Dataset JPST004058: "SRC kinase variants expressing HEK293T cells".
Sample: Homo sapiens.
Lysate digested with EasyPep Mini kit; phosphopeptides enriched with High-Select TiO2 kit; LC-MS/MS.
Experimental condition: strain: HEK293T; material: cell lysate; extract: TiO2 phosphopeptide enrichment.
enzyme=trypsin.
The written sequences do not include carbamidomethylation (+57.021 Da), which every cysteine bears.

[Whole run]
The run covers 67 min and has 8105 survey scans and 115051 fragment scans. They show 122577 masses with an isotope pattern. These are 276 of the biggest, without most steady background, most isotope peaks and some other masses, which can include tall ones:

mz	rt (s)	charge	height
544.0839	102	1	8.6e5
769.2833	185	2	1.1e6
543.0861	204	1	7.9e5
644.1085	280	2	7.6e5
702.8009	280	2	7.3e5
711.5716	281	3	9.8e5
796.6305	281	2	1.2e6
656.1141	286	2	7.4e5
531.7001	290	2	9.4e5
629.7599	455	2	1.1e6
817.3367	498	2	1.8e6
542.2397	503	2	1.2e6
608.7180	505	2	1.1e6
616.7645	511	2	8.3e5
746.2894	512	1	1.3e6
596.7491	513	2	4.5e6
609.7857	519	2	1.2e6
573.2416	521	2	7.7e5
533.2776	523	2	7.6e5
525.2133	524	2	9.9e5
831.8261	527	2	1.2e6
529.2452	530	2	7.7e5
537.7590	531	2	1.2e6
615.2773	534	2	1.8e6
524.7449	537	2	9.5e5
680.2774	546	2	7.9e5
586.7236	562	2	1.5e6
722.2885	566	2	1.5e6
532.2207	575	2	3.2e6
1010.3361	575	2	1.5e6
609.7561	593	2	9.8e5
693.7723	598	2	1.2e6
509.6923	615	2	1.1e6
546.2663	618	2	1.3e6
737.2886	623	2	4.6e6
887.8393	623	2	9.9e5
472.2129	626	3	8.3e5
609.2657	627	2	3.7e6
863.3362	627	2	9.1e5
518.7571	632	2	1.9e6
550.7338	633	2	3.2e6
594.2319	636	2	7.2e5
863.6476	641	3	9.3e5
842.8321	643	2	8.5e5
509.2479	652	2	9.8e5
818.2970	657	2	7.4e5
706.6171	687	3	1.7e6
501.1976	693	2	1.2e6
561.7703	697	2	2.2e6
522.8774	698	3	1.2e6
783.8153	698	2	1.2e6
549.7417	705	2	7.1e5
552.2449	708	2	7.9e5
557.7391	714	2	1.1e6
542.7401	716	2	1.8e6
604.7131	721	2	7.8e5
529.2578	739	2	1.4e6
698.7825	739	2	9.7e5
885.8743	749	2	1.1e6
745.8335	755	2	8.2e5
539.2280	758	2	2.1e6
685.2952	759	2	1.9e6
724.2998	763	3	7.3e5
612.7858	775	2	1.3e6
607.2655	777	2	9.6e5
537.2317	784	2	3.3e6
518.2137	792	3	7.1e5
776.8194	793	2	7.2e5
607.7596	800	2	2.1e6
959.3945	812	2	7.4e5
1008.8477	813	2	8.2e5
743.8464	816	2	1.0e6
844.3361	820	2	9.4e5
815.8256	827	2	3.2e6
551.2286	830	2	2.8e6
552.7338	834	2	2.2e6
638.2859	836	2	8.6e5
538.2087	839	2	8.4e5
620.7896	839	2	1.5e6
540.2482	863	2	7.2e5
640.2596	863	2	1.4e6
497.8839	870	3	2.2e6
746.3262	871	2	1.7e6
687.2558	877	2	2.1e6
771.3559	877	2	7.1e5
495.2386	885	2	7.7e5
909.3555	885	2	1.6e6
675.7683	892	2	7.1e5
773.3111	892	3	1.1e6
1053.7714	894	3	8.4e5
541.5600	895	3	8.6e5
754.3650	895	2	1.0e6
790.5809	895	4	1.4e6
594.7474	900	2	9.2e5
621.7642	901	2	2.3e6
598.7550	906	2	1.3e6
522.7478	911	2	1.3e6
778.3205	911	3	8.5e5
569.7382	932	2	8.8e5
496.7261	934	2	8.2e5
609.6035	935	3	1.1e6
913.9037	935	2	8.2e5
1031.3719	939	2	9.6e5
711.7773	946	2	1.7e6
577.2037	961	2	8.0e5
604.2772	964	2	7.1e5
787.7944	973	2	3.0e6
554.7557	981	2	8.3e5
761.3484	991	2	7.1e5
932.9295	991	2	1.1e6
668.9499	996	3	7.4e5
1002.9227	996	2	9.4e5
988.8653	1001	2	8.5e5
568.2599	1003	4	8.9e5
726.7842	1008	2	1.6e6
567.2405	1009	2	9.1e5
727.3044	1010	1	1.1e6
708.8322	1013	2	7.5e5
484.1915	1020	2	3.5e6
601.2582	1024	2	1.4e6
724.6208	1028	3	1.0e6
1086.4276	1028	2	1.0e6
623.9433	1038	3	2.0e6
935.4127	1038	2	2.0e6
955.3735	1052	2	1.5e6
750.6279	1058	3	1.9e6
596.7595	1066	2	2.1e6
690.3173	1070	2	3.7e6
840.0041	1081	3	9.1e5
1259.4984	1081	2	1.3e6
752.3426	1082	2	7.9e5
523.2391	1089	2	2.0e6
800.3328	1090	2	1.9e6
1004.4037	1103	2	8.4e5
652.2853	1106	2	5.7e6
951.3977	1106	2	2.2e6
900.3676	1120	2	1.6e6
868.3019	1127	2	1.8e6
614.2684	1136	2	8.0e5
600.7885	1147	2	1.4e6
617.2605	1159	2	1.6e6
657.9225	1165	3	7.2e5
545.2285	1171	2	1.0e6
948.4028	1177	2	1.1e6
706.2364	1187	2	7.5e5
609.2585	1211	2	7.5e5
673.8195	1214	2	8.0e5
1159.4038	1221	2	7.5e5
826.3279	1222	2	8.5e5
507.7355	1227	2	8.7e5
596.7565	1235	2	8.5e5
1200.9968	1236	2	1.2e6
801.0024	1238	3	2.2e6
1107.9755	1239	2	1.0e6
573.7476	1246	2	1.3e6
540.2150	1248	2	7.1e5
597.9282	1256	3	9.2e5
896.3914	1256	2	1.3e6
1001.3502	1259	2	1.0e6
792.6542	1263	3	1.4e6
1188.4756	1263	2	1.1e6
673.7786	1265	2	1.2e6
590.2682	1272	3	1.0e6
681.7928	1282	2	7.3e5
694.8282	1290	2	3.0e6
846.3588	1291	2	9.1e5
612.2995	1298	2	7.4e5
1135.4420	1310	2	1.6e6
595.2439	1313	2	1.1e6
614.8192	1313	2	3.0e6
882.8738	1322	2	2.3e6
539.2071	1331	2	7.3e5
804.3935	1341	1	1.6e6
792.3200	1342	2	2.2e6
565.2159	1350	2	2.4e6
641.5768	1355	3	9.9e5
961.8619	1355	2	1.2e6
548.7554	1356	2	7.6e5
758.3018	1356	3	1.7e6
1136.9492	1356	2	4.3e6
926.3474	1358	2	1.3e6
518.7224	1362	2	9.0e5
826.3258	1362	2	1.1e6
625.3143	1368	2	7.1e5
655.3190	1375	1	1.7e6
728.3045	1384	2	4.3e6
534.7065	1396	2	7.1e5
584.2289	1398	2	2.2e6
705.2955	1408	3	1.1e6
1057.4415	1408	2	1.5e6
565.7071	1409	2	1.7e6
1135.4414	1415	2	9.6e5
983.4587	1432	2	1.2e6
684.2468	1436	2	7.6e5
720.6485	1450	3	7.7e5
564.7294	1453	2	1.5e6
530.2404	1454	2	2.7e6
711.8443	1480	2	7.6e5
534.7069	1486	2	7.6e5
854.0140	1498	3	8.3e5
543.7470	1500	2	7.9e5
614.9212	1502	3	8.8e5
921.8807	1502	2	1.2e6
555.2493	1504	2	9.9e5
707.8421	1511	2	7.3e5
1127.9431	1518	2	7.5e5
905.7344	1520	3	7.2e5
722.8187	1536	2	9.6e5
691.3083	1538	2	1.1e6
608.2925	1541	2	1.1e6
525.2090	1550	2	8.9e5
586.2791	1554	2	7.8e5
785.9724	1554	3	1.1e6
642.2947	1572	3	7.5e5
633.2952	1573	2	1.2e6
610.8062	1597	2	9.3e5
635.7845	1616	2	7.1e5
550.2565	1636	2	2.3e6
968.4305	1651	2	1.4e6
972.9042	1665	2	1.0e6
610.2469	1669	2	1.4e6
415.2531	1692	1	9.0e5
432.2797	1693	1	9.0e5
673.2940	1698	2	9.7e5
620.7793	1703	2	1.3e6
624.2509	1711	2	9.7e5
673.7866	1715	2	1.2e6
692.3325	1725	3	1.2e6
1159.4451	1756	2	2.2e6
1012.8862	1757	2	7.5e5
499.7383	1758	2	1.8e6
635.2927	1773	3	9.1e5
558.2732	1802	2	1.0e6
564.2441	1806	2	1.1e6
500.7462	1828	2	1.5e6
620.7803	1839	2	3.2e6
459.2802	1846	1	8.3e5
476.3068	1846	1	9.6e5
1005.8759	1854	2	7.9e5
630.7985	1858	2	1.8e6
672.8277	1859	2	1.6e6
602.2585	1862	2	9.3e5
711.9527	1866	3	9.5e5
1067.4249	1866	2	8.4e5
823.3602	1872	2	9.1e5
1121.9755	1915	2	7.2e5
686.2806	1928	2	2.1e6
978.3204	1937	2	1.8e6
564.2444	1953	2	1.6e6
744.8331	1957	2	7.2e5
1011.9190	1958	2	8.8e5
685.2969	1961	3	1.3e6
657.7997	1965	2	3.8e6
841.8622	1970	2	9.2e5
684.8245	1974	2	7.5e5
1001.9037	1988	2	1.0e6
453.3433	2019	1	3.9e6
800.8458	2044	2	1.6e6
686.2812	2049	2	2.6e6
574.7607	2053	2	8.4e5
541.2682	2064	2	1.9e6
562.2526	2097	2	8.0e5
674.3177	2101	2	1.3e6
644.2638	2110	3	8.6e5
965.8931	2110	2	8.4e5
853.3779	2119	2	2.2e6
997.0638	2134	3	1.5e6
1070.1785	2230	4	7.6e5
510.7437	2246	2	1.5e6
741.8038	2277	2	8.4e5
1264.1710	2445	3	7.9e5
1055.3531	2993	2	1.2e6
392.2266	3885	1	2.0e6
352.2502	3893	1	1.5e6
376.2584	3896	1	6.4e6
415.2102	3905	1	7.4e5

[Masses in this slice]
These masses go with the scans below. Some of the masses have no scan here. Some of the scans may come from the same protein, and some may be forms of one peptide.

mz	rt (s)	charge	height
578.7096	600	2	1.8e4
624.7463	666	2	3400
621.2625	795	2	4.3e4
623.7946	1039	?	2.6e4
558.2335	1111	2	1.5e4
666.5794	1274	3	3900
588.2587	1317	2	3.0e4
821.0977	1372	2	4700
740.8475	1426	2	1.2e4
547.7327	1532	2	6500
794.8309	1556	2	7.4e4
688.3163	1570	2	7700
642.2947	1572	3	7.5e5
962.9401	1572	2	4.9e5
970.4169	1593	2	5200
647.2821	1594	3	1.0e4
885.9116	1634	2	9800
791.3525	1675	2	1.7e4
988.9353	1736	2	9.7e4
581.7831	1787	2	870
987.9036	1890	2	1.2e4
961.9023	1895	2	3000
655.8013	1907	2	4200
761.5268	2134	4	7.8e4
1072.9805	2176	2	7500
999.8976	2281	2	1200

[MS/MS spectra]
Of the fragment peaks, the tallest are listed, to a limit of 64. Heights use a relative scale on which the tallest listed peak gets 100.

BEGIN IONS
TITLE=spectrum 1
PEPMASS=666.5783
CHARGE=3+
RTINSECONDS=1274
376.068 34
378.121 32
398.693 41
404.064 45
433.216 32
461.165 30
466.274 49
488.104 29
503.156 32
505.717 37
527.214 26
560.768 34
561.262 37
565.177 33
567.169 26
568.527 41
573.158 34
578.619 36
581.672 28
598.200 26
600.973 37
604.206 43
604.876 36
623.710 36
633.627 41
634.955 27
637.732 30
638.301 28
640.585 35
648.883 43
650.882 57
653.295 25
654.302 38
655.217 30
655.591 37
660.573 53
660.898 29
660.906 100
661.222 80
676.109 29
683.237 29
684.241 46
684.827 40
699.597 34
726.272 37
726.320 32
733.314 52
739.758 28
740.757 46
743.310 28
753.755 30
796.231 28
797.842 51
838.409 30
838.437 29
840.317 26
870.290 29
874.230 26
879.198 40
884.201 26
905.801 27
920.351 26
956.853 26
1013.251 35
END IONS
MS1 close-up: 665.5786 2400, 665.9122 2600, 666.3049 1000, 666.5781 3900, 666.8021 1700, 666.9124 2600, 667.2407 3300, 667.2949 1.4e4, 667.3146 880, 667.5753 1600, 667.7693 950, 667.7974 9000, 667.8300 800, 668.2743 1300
Ion assignments: {"638.301": "y5", "838.409": "y7", "653.295": "y12++", "733.314": "y13++", "797.842": "y14++", "404.064": "b2", "879.198": "b6", "376.068": "a2", "660.573": "prec-H2O+++", "660.906": "prec-NH3+++"}
Peptide call: CY[+79.9663]ECGESGHLSYACPK
P(correct): 90%

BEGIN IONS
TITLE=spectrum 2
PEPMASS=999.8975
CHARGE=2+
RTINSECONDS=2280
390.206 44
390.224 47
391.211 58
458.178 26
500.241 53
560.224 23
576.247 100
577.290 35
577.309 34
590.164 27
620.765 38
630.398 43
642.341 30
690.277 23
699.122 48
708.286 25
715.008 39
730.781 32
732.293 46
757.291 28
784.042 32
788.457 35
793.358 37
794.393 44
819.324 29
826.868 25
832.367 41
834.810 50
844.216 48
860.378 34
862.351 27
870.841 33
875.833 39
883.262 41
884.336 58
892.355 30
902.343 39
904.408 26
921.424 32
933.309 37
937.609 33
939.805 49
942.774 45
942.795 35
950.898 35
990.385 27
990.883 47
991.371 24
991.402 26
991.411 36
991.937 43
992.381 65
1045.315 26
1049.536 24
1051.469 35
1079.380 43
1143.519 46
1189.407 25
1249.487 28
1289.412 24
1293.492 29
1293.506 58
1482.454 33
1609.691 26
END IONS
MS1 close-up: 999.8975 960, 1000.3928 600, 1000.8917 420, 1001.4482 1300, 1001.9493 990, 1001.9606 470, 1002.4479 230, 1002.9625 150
Ion assignments: {"390.206": "y3", "892.355": "y13++", "576.247": "b5", "458.178": "b4-NH3", "1189.407": "b9-H2O", "950.898": "prec-H3PO4++", "990.883": "prec-H2O++", "991.371": "prec-NH3++"}
Peptide call: TNMQTMY[+79.9663]EQSEWGWK
P(correct): 50%
Other contenders: TNMQTMYEQS[+79.9663]EWGWK - 5%; none of these - 45%
The fragments leave the site open.

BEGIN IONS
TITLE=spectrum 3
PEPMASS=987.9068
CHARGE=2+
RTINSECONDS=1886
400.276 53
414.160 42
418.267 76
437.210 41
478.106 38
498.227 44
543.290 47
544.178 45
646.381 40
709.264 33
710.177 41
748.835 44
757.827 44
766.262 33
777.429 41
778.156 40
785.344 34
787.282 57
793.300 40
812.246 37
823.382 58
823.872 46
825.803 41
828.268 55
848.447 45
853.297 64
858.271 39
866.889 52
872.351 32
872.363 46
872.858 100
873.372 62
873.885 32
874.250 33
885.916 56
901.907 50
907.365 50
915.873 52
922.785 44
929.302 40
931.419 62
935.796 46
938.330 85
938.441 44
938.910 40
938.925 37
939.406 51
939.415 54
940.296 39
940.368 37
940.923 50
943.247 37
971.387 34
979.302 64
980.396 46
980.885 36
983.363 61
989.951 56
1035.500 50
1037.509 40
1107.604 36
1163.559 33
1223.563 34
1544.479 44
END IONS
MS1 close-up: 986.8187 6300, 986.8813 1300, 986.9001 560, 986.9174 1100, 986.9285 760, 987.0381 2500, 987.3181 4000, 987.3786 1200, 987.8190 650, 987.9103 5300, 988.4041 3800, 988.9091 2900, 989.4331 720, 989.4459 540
Ion assignments: {"418.267": "y4", "646.381": "y6", "777.429": "y7", "1035.500": "y9", "1163.559": "y11", "872.363": "y16++", "915.873": "y17++", "812.246": "b8", "940.296": "b10", "823.382": "y16-H3PO4++", "866.889": "y17-H3PO4++", "907.365": "y17-NH3++", "971.387": "b11-H3PO4", "938.910": "prec-H3PO4++", "414.160": "internal-PSDN", "939.406": "prec-H3PO4++ isotope", "939.415": "prec-H3PO4++ isotope"}
Peptide call: SGSPSDNS[+79.9663]GAEEMEVSLAK
P(correct): 65%
Other contenders: SGSPS[+79.9663]DNSGAEEMEVSLAK - 25%
The fragments leave the site open.

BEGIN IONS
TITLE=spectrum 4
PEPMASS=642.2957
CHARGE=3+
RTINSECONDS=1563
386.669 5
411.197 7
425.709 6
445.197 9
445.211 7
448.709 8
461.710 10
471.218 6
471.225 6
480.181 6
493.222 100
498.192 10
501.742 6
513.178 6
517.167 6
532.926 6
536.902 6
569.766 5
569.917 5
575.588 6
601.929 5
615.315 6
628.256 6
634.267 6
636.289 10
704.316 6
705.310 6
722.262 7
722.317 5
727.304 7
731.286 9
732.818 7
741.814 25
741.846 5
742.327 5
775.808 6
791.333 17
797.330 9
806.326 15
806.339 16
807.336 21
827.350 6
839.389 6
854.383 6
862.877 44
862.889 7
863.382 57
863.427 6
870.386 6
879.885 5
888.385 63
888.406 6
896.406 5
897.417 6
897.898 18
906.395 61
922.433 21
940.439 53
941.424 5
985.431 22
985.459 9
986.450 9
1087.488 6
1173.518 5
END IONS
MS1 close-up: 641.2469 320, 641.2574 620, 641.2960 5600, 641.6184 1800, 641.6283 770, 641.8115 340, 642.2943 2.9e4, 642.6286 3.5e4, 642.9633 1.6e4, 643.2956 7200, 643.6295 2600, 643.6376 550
Ion assignments: {"791.333": "y7", "888.385": "y8", "985.431": "y9", "493.222": "y9++", "1173.518": "y11", "741.814": "y14++", "806.339": "y15++", "862.877": "y16++", "575.588": "y16+++", "906.395": "y17++", "839.389": "b8", "940.439": "b9", "732.818": "y14-H2O++", "797.330": "y15-H2O++", "411.197": "b8-H2O++", "922.433": "b9-H2O", "636.289": "prec-H2O+++", "863.382": "y16++ isotope"}
Peptide call: LSLEGDHSTPPSAY[+79.9663]GSVK
P(correct): 99%

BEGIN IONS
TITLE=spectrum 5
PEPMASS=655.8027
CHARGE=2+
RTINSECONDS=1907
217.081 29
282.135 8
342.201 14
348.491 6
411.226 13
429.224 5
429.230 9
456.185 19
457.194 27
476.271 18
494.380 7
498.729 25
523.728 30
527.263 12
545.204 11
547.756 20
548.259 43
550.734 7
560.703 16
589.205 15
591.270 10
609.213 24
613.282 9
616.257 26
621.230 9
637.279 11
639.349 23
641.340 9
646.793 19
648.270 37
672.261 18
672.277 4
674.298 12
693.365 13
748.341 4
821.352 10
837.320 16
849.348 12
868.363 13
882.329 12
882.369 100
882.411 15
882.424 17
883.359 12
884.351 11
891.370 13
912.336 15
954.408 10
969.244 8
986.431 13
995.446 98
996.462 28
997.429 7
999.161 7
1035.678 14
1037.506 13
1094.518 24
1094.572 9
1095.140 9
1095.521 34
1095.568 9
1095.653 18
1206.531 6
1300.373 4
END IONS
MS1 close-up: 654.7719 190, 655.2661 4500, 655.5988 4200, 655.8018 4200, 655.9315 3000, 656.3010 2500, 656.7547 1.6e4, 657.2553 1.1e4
Ion assignments: {"476.271": "y4", "882.369": "y6", "995.446": "y7", "1094.518": "y8", "547.756": "y8++", "217.081": "b2", "429.230": "b4", "672.261": "b5", "1206.531": "y9-NH3", "411.226": "b4-H2O", "646.793": "prec-H2O++", "342.201": "internal-EVL", "456.185": "internal-VLY[+79.9663]", "621.230": "internal-LY[+79.9663]YT"}
Peptide call: SEVLY[+79.9663]YTVEK
P(correct): 95%
Other contenders: SEVLYY[+79.9663]TVEK - 5%
The fragments leave the site open.

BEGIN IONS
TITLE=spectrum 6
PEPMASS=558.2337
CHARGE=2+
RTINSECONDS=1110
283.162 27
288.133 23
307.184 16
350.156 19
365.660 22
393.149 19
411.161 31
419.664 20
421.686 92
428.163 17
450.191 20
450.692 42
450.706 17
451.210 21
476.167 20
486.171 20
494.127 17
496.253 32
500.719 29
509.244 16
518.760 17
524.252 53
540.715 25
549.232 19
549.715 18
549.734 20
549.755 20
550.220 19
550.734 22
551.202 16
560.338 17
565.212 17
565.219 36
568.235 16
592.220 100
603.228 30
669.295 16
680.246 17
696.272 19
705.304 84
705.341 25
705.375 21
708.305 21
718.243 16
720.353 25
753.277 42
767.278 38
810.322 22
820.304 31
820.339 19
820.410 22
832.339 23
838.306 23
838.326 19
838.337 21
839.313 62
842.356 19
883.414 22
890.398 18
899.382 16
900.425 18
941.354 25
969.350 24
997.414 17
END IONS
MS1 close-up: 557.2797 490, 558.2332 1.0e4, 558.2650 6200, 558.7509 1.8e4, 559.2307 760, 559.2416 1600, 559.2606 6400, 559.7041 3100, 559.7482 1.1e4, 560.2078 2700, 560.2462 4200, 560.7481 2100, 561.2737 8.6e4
Ion assignments: {"592.220": "y4", "705.304": "y5", "842.356": "y6", "421.686": "y6++", "899.382": "y7", "450.191": "y7++", "500.719": "y8++", "411.161": "b4", "524.252": "b5", "767.278": "b6", "838.306": "b7", "419.664": "b7++", "969.350": "b8", "393.149": "b4-H2O", "820.304": "b7-H2O", "476.167": "b8-H2O++", "496.253": "a5", "810.322": "a7", "941.354": "a8", "509.244": "prec-H3PO4++", "549.232": "prec-H2O++", "549.715": "prec-NH3++", "551.202": "internal-GHIY[+79.9663]", "565.219": "internal-HIY[+79.9663]A", "549.734": "prec-H2O++ isotope", "550.220": "prec-NH3++ isotope"}
Peptide call: DTGHIY[+79.9663]AMK
P(correct): 99%

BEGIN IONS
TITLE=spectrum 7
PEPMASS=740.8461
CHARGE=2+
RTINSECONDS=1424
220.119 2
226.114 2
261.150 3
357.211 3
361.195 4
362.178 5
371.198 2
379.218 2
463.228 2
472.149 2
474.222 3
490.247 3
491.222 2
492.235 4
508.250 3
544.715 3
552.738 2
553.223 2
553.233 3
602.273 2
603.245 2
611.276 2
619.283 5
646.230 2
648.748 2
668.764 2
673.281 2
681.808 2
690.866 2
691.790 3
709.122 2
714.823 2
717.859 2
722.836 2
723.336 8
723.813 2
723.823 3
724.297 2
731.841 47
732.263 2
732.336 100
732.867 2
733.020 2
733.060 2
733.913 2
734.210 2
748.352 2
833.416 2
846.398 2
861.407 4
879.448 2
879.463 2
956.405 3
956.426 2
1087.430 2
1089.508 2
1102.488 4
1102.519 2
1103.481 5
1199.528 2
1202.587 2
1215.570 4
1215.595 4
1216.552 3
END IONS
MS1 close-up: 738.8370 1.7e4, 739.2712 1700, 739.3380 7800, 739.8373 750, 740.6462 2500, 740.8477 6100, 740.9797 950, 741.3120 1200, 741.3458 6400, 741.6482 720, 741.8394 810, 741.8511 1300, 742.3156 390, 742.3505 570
Ion assignments: {"603.245": "y4", "1102.488": "y8", "1215.570": "y9", "508.250": "b4", "956.405": "y7-NH3", "361.195": "b3-H2O", "362.178": "b3-NH3", "490.247": "b4-H2O", "491.222": "b4-NH3", "619.283": "b5-NH3", "861.407": "b7-NH3", "731.841": "prec-H2O++", "732.336": "prec-NH3++"}
Peptide call: QHLEQEIY[+79.9663]VNK
P(correct): 90%

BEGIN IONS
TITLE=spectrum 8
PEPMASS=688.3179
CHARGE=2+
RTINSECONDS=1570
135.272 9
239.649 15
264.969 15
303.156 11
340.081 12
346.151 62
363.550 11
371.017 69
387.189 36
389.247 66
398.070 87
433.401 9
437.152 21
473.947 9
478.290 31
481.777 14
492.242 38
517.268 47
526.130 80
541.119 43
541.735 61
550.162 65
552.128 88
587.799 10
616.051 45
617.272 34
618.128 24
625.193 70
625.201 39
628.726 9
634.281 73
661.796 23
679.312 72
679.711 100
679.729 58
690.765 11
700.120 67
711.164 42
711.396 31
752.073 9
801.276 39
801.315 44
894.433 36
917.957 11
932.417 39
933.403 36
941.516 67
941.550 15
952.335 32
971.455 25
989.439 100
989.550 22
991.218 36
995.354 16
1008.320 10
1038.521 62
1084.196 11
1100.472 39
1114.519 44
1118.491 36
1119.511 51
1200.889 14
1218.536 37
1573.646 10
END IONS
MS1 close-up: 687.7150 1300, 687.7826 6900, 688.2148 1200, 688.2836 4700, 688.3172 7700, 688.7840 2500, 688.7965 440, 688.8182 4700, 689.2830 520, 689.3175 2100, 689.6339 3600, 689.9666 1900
Ion assignments: {"389.247": "y3", "932.417": "y7", "989.439": "y8", "1118.491": "y9", "387.189": "b4", "801.276": "b7", "1100.472": "b10", "679.312": "prec-H2O++"}
Peptide call: GTVEGNY[+79.9663]VSLTR
P(correct): 99%

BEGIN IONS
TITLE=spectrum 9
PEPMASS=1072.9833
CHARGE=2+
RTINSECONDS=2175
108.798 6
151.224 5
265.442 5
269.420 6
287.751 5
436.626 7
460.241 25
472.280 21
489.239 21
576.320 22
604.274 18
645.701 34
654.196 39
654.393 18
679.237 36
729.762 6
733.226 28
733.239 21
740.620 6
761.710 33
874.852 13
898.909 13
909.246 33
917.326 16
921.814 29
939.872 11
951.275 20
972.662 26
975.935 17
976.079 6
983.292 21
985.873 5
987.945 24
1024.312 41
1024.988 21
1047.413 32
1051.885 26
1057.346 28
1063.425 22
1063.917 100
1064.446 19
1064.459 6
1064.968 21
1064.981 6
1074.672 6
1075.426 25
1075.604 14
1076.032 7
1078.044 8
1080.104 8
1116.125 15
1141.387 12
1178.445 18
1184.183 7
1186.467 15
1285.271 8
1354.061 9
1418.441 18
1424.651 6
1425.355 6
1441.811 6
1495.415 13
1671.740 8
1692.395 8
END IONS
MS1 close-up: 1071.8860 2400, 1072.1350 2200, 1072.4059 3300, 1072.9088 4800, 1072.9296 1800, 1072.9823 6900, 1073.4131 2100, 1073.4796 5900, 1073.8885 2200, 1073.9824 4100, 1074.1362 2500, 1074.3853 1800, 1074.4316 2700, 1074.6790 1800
Ion assignments: {"489.239": "y4", "604.274": "y5", "1186.467": "b10", "1064.459": "prec-NH3++"}
Peptide call: RAEDGSVIDY[+79.9663]ELIDQDAR
P(correct): 40%
Other contenders: RAEDGS[+79.9663]VIDYELIDQDAR - 20%; none of these - 40%
The fragments leave the site open.

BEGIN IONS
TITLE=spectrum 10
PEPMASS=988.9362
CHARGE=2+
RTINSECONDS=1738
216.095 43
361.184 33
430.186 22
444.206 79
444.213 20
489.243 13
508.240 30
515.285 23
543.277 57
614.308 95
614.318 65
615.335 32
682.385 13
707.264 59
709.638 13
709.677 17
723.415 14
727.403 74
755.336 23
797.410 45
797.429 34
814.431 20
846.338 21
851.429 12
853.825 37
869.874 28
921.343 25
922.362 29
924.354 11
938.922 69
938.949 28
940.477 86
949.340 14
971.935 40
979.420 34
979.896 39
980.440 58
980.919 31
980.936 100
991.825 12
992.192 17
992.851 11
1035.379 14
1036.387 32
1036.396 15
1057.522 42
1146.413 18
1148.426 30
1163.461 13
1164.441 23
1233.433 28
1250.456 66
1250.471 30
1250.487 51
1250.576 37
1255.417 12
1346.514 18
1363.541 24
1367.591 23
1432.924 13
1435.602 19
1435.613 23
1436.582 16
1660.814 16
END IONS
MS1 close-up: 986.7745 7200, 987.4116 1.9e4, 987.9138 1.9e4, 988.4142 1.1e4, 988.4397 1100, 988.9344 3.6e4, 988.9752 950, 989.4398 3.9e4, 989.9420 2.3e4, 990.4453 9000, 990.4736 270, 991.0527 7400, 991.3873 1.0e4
Ion assignments: {"361.184": "y3", "489.243": "y4", "1035.379": "y8", "1250.471": "y10", "1363.541": "y11", "216.095": "b2", "444.206": "b4", "543.277": "b5", "614.318": "b6", "727.403": "b7", "814.431": "b8", "1057.522": "b10", "1146.413": "y9-NH3", "1233.433": "y10-NH3", "1346.514": "y11-NH3", "797.410": "b8-NH3", "515.285": "a5", "444.213": "internal-LSQD"}
Peptide call: SQIDVALSQDSTY[+79.9663]QGER
P(correct): 98%

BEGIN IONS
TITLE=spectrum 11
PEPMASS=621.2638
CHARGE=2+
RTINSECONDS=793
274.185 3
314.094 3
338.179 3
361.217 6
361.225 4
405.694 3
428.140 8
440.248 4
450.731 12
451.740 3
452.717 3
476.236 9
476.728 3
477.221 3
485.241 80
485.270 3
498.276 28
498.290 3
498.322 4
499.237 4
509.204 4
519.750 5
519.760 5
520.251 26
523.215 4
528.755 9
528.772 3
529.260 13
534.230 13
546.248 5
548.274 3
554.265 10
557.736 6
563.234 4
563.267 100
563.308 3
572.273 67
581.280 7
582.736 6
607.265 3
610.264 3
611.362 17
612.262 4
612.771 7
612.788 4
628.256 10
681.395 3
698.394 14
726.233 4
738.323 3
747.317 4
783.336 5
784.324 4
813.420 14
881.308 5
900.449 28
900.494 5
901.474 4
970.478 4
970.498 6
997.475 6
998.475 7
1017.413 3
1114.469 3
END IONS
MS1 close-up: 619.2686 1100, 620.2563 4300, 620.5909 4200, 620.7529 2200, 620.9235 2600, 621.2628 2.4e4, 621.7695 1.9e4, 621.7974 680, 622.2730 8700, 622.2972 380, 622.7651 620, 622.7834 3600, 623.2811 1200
Ion assignments: {"274.185": "y2", "361.217": "y3", "498.276": "y4", "611.362": "y5", "698.394": "y6", "813.420": "y7", "900.449": "y8", "450.731": "y8++", "534.230": "y9++", "881.308": "b8", "485.241": "y9-H3PO4++", "528.755": "y10-H3PO4++", "726.233": "b7-H2O", "783.336": "b8-H3PO4", "572.273": "prec-H3PO4++", "612.262": "prec-H2O++"}
Peptide call: SSS[+79.9663]SDSIHSVR
P(correct): 98%

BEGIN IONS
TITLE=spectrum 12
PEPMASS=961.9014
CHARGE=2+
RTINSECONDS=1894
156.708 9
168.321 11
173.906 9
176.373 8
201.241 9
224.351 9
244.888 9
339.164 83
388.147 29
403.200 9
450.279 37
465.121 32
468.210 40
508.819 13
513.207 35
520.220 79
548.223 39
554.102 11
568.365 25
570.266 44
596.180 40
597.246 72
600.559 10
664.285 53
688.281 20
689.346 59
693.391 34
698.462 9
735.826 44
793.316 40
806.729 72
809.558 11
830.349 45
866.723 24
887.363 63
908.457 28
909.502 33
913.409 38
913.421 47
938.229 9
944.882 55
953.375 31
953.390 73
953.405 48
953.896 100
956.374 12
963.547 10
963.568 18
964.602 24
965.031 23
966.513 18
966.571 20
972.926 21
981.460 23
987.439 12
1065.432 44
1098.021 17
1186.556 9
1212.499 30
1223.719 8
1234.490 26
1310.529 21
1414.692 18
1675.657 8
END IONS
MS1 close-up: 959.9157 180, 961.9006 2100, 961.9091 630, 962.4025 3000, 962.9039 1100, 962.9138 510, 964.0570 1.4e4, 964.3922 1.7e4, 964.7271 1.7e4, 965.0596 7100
Ion assignments: {"450.279": "y3", "1065.432": "y7", "1212.499": "y8", "339.164": "b3", "468.210": "b4", "597.246": "b5", "953.390": "prec-NH3++", "953.896": "prec-NH3++ isotope"}
Peptide call: [-17.0265]-QVQEENFEY[+79.9663]QDFKR
P(correct): 90%

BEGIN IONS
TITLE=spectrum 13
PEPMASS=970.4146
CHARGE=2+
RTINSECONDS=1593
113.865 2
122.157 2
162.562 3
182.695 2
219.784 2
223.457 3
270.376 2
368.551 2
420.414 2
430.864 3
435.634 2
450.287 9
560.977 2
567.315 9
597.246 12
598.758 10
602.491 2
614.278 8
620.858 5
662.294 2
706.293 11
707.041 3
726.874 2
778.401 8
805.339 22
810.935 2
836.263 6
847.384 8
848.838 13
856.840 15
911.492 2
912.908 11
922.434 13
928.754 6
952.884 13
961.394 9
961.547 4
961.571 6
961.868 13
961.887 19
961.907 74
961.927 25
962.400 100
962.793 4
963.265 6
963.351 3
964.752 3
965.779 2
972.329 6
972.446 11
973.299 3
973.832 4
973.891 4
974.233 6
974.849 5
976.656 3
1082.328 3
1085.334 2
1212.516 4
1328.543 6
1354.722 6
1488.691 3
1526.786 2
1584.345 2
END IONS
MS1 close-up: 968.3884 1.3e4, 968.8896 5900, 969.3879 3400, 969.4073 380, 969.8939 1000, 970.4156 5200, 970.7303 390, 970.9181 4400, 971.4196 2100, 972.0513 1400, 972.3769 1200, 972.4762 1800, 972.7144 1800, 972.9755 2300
Compared with scan 12, this peptide measures about 17.03 Da heavier. Recurring here: that scan's y3 and y8. Shifted by that mass: scan 12's b5 to 614.278.
Ion assignments: {"450.287": "y3", "1212.516": "y8", "856.840": "y12++", "614.278": "b5", "597.246": "b5-NH3", "961.394": "prec-H2O++", "961.907": "prec-NH3++", "962.400": "prec-NH3++ isotope"}
Peptide call: QVQEENFEY[+79.9663]QDFKR
P(correct): 90%

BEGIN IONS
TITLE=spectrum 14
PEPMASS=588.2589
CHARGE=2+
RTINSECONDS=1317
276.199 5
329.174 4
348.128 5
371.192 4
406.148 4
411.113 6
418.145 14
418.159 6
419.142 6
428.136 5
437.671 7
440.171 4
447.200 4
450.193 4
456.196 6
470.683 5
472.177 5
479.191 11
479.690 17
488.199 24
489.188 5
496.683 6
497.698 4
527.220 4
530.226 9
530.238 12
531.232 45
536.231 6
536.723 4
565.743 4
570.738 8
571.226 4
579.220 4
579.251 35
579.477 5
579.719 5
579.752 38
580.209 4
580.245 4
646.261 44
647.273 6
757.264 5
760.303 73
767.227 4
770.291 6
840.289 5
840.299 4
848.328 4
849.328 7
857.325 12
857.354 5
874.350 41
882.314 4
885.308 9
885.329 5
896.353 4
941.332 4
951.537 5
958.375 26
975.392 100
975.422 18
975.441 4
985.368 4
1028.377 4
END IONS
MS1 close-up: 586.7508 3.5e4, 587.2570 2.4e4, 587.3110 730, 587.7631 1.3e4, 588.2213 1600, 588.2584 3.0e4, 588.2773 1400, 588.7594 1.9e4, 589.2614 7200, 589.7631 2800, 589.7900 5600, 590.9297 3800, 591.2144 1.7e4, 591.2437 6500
Ion assignments: {"418.145": "y2", "531.232": "y3", "646.261": "y4", "760.303": "y5", "874.350": "y6", "437.671": "y6++", "975.392": "y7", "488.199": "y7++", "857.325": "y6-NH3", "958.375": "y7-NH3", "479.191": "y7-H2O++", "479.690": "y7-NH3++", "536.231": "y8-NH3++", "579.251": "prec-H2O++", "579.752": "prec-NH3++"}
Peptide call: SLTNNDLY[+79.9663]R
P(correct): 99%

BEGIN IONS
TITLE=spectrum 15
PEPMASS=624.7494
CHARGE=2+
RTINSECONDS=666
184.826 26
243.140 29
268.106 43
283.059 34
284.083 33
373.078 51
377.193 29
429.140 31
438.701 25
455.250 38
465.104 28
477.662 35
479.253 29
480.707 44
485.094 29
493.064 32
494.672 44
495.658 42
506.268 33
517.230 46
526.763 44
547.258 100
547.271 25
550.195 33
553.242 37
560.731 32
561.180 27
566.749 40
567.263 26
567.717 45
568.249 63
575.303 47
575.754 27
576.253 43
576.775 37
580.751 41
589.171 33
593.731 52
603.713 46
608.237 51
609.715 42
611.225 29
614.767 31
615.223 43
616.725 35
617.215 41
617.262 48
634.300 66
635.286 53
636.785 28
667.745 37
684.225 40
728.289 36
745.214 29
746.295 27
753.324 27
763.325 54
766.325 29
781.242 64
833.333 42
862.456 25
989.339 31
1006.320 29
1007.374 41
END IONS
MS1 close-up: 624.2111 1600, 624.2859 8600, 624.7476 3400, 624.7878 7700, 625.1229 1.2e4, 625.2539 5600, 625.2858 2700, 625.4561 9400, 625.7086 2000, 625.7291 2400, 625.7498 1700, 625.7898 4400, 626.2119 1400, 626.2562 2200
Ion assignments: {"547.258": "y5", "634.300": "y6", "763.325": "y7", "617.262": "y6-NH3", "746.295": "y7-NH3", "989.339": "y8-NH3", "494.672": "y8-H2O++", "684.225": "b5-H2O", "575.754": "prec-H3PO4++"}
Peptide call: ELY[+79.9663]ESNGSNR
P(correct): 90%

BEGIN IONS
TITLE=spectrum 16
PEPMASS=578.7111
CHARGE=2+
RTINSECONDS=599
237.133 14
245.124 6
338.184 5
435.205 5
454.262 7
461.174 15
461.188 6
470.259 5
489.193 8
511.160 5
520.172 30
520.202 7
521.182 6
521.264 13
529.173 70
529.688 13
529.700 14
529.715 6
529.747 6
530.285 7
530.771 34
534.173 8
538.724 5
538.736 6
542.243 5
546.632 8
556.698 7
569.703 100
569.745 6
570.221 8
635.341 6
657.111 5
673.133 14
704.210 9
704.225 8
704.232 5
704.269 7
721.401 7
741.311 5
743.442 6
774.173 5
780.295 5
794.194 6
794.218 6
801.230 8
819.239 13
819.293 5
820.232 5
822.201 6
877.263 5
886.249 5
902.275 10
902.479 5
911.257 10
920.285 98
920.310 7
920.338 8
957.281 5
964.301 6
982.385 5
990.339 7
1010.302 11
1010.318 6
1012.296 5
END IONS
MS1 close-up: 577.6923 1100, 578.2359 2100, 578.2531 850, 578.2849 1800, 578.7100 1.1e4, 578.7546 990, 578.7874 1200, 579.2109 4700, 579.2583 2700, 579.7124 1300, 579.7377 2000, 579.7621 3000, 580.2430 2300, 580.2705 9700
Ion assignments: {"461.174": "y3", "704.210": "y4", "819.239": "y5", "920.285": "y6", "529.173": "y7++", "237.133": "b2", "338.184": "b3", "1010.302": "b7", "801.230": "y5-H2O", "902.275": "y6-H2O", "520.172": "y7-H2O++", "435.205": "b4-H2O", "529.715": "prec-H3PO4++", "569.703": "prec-H2O++", "673.133": "internal-DY[+79.9663]Y[+79.9663]A"}
Peptide call: VHTDY[+79.9663]Y[+79.9663]AK
P(correct): 99%

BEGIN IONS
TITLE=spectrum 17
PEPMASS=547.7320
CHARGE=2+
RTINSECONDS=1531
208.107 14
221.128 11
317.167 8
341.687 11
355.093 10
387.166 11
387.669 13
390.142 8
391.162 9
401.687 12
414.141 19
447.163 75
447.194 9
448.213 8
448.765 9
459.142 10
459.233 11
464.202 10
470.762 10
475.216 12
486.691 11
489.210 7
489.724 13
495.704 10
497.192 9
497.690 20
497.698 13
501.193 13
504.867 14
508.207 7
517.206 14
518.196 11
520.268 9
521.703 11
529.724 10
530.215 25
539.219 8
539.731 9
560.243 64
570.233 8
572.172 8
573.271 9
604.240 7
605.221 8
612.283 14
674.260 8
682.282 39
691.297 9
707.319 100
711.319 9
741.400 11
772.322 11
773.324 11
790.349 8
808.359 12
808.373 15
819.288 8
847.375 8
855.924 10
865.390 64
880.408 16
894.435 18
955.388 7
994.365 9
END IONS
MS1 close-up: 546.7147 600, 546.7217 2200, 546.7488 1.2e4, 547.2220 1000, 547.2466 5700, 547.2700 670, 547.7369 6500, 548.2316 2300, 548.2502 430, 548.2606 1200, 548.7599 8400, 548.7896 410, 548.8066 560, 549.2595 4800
Ion assignments: {"390.142": "y2", "447.163": "y3", "560.243": "y4", "707.319": "y5", "808.359": "y6", "865.390": "y7", "790.349": "y6-H2O", "847.375": "y7-H2O", "517.206": "b5-H2O", "518.196": "b5-NH3", "539.219": "prec-NH3++", "414.141": "internal-IGY[+79.9663]"}
Peptide call: NDGTFIGY[+79.9663]K
P(correct): 99%

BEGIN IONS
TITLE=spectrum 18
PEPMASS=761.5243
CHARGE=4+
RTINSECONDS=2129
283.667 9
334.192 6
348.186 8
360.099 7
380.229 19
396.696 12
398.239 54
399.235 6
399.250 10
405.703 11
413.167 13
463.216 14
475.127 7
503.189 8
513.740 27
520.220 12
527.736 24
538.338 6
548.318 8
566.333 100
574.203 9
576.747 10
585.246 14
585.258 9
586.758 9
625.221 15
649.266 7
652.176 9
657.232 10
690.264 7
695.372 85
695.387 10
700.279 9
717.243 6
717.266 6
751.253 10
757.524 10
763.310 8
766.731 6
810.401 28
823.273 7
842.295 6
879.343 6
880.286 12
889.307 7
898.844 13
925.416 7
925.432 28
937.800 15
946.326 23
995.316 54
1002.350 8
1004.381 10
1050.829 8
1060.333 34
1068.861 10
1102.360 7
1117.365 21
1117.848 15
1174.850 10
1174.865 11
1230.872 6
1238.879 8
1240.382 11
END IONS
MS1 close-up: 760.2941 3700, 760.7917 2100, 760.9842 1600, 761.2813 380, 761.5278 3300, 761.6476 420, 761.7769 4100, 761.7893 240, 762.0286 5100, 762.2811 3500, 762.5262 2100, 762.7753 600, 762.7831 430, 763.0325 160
Ion assignments: no ion series assigned
Peptide call: unidentified

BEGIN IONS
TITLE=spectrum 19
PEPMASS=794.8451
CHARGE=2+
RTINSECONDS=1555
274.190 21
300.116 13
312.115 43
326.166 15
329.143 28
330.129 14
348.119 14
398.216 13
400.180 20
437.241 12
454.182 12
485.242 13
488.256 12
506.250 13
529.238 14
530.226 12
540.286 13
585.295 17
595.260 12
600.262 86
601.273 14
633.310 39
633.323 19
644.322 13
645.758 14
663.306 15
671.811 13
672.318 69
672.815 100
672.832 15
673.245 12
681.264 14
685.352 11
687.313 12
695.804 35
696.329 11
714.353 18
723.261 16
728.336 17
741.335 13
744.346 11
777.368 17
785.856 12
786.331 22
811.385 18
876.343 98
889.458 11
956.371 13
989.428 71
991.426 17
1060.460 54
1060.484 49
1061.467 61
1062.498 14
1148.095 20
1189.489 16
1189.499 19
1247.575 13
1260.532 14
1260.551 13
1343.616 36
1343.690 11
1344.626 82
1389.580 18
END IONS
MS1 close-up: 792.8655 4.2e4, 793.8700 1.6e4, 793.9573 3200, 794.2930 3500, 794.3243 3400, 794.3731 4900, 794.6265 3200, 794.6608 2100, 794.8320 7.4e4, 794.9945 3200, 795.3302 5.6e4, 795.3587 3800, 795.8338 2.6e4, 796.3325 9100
Ion assignments: {"274.190": "y2", "633.310": "y5", "876.343": "y6", "989.428": "y7", "1060.460": "y8", "1189.499": "y9", "595.260": "y9++", "1260.551": "y10", "1389.580": "y11", "329.143": "b3", "400.180": "b4", "600.262": "b6", "956.371": "b8", "312.115": "b3-NH3", "696.329": "b7-NH3", "786.331": "prec-NH3++", "330.129": "internal-EAE", "1061.467": "y8 isotope"}
Peptide call: AQEAEALY[+79.9663]QACVR
P(correct): 99%

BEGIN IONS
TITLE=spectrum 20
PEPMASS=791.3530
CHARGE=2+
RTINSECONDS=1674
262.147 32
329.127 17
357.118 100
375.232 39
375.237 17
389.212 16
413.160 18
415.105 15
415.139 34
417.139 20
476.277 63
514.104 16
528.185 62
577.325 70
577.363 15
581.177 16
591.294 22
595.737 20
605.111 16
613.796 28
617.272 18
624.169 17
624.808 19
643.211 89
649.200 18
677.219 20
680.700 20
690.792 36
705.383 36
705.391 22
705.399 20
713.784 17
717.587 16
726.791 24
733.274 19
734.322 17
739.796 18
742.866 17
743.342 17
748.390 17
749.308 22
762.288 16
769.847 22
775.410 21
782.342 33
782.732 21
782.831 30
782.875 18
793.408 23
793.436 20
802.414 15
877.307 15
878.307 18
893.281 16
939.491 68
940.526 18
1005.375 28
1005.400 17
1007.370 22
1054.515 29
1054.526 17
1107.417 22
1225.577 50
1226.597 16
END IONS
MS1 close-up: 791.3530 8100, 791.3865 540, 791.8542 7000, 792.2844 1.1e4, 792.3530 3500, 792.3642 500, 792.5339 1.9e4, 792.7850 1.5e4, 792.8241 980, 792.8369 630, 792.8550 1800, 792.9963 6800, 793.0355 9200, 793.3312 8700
Ion assignments: {"262.147": "y2", "375.237": "y3", "476.277": "y4", "577.325": "y5", "705.391": "y6", "939.491": "y8", "1054.515": "y9", "1225.577": "y11", "357.118": "b2", "528.185": "b4", "643.211": "b5", "877.307": "b7", "1005.375": "b8", "775.410": "y7-NH3", "329.127": "a2", "782.342": "prec-H2O++", "782.831": "prec-NH3++"}
Peptide call: LY[+79.9663]GNDFSQTTISR
P(correct): 99%

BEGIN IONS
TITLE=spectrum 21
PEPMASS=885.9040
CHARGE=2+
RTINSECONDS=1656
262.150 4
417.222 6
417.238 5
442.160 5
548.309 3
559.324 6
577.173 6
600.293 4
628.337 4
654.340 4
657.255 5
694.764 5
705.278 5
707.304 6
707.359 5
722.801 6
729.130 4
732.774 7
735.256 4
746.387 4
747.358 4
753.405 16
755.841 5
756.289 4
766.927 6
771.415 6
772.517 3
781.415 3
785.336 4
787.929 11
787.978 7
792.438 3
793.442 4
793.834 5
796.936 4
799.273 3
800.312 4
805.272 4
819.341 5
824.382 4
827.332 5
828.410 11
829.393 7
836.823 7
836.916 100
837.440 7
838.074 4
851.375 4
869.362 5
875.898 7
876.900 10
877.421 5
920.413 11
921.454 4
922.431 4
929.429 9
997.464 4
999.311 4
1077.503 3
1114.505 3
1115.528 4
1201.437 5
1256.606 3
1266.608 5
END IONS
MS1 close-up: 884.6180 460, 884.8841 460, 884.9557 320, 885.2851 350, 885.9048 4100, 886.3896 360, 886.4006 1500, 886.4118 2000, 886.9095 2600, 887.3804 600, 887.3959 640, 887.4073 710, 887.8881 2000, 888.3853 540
Ion assignments: {"262.150": "y2", "920.413": "y8", "755.841": "y13++", "417.222": "b3", "851.375": "b7", "628.337": "y6-H3PO4", "1256.606": "y12-H3PO4", "654.340": "b6-H3PO4", "753.405": "b7-H3PO4", "1114.505": "b10-H3PO4", "836.916": "prec-H3PO4++", "876.900": "prec-H2O++"}
Peptide call: YPRPAS[+79.9663]VPPS[+79.9663]PSLSR
P(correct): 95%

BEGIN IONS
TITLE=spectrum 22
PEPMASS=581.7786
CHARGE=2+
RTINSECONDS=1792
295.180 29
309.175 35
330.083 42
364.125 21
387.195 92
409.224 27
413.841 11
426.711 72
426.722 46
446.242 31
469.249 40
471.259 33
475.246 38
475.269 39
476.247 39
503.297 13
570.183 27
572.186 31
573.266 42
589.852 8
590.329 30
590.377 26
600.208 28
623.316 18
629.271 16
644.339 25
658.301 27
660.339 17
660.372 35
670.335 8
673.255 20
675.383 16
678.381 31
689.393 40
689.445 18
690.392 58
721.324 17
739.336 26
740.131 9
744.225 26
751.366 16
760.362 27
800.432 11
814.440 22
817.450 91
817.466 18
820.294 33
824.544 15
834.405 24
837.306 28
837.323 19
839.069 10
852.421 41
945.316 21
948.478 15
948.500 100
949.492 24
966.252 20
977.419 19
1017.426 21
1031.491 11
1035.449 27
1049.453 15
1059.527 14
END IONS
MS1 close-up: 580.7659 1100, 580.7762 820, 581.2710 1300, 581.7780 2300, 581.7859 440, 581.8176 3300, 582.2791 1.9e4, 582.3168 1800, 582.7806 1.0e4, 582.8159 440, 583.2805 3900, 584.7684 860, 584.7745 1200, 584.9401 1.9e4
Ion assignments: {"387.195": "y3", "573.266": "y5", "837.306": "y7", "1049.453": "y9", "739.336": "y7-H3PO4", "820.294": "y7-NH3", "852.421": "y8-H3PO4", "426.711": "y8-H3PO4++", "476.247": "y9-H3PO4++", "678.381": "b7-H3PO4"}
Peptide call: LVLS[+79.9663]PDAPDR
P(correct): 85%
Other contenders: none of these - 15%
Further peaks fit a co-eluting peptide: LTMQVSSLQR/2 at m/z 581.82, with y4 503.297, y5 590.329, b6 660.339, y6 689.393, y7 817.450

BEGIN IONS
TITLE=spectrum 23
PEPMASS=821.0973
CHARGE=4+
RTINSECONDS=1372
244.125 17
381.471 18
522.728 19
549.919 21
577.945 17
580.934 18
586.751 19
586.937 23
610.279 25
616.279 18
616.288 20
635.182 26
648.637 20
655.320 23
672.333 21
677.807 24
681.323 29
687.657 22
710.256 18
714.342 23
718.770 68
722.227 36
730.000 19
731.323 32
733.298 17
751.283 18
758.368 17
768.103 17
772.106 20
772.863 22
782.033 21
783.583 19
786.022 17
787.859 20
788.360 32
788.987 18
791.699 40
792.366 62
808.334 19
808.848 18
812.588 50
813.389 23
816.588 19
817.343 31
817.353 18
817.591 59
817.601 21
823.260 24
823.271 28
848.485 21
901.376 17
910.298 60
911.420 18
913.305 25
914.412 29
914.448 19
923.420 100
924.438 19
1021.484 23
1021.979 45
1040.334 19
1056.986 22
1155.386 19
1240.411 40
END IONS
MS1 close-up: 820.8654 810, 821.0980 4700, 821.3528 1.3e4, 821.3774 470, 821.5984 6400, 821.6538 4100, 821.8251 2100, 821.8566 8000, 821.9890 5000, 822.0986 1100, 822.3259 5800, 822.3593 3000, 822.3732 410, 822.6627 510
Ion assignments: {"635.182": "y5", "823.260": "y7", "910.298": "y8", "1240.411": "y11", "718.770": "y13++", "586.937": "b18+++", "923.420": "b19++", "1021.484": "b21++", "681.323": "b21+++", "710.256": "y13-NH3++", "914.412": "b19-H2O++", "244.125": "a3", "816.588": "prec-H2O++++", "1021.979": "b21++ isotope"}
Peptide call: SPSPSSPAAVNHHSSSDISPVSNESTSS[+79.9663]S[+79.9663]PGK
P(correct): 50%
Other contenders: SPSPSSPAAVNHHSSSDISPVSNESTS[+79.9663]SS[+79.9663]PGK - 5%; none of these - 45%
The fragments leave the site open.

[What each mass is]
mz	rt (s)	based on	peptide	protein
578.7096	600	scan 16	VHTDY[+79.9663]Y[+79.9663]AK	CTDP1
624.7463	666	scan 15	ELY[+79.9663]ESNGSNR	KIF14
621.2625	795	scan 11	SSS[+79.9663]SDSIHSVR	SSH1
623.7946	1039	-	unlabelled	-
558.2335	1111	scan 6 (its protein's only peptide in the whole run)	DTGHIY[+79.9663]AMK	STK38L (rests on one peptide)
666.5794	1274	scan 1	CY[+79.9663]ECGESGHLSYACPK	ZCRB1
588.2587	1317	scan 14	SLTNNDLY[+79.9663]R	ZCRB1
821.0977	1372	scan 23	SPSPSSPAAVNHHSSSDISPVSNESTSS[+79.9663]S[+79.9663]PGK (uncertain)	PEX14, if the peptide is right
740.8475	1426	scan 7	QHLEQEIY[+79.9663]VNK	KIF14
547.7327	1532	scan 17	NDGTFIGY[+79.9663]K	AKT1
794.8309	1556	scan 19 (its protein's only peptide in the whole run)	AQEAEALY[+79.9663]QACVR	GMIP (rests on one peptide)
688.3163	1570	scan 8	GTVEGNY[+79.9663]VSLTR	RBL2
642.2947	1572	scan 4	LSLEGDHSTPPSAY[+79.9663]GSVK	ANXA2 (or a close relative)
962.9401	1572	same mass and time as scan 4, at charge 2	LSLEGDHSTPPSAY[+79.9663]GSVK	ANXA2 (or a close relative)
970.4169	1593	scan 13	QVQEENFEY[+79.9663]QDFKR	KIF14
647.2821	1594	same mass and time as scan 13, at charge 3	QVQEENFEY[+79.9663]QDFKR	KIF14
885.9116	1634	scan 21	YPRPAS[+79.9663]VPPS[+79.9663]PSLSR	GYS1
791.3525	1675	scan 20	LY[+79.9663]GNDFSQTTISR	POU2F1 (or a close relative)
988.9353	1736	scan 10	SQIDVALSQDSTY[+79.9663]QGER	UPF1
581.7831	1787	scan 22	LVLS[+79.9663]PDAPDR	CTDP1
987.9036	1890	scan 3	SGSPSDNS[+79.9663]GAEEMEVSLAK (site uncertain)	AKT1
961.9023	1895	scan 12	[-17.0265]-QVQEENFEY[+79.9663]QDFKR	KIF14
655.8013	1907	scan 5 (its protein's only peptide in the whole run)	SEVLY[+79.9663]YTVEK (site uncertain)	IP6K2 (rests on one peptide)
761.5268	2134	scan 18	unlabelled	-
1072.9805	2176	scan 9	RAEDGSVIDY[+79.9663]ELIDQDAR (only a guess)	ANXA2, if the peptide is right
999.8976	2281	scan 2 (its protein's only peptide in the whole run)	TNMQTMY[+79.9663]EQSEWGWK (only a guess)	NAA40, if the peptide is right (rests on one peptide)

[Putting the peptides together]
- Scans 1 and 14: 2 peptides of Zinc finger CCHC-type and RNA-binding motif-containing protein 1 (ZCRB1, Q8TBF4). These scans cover residues 20-28 and 107-122 of its 217 residues.
- Scans 3 and 17: 2 peptides of RAC-alpha serine/threonine-protein kinase (AKT1, P31749). These scans cover residues 31-39 and 122-140 of its 480 residues.
- Scans 7, 12, 13 and 15: 3 peptides of Kinesin-like protein KIF14 (KIF14, Q15058). These scans cover residues 1016-1026, 1152-1161 and 1482-1495 of its 1648 residues.
- Scans 16 and 22: 2 peptides of RNA polymerase II subunit A C-terminal domain phosphatase (CTDP1, Q9Y5B0). These scans cover residues 600-607 and 671-680 of its 961 residues.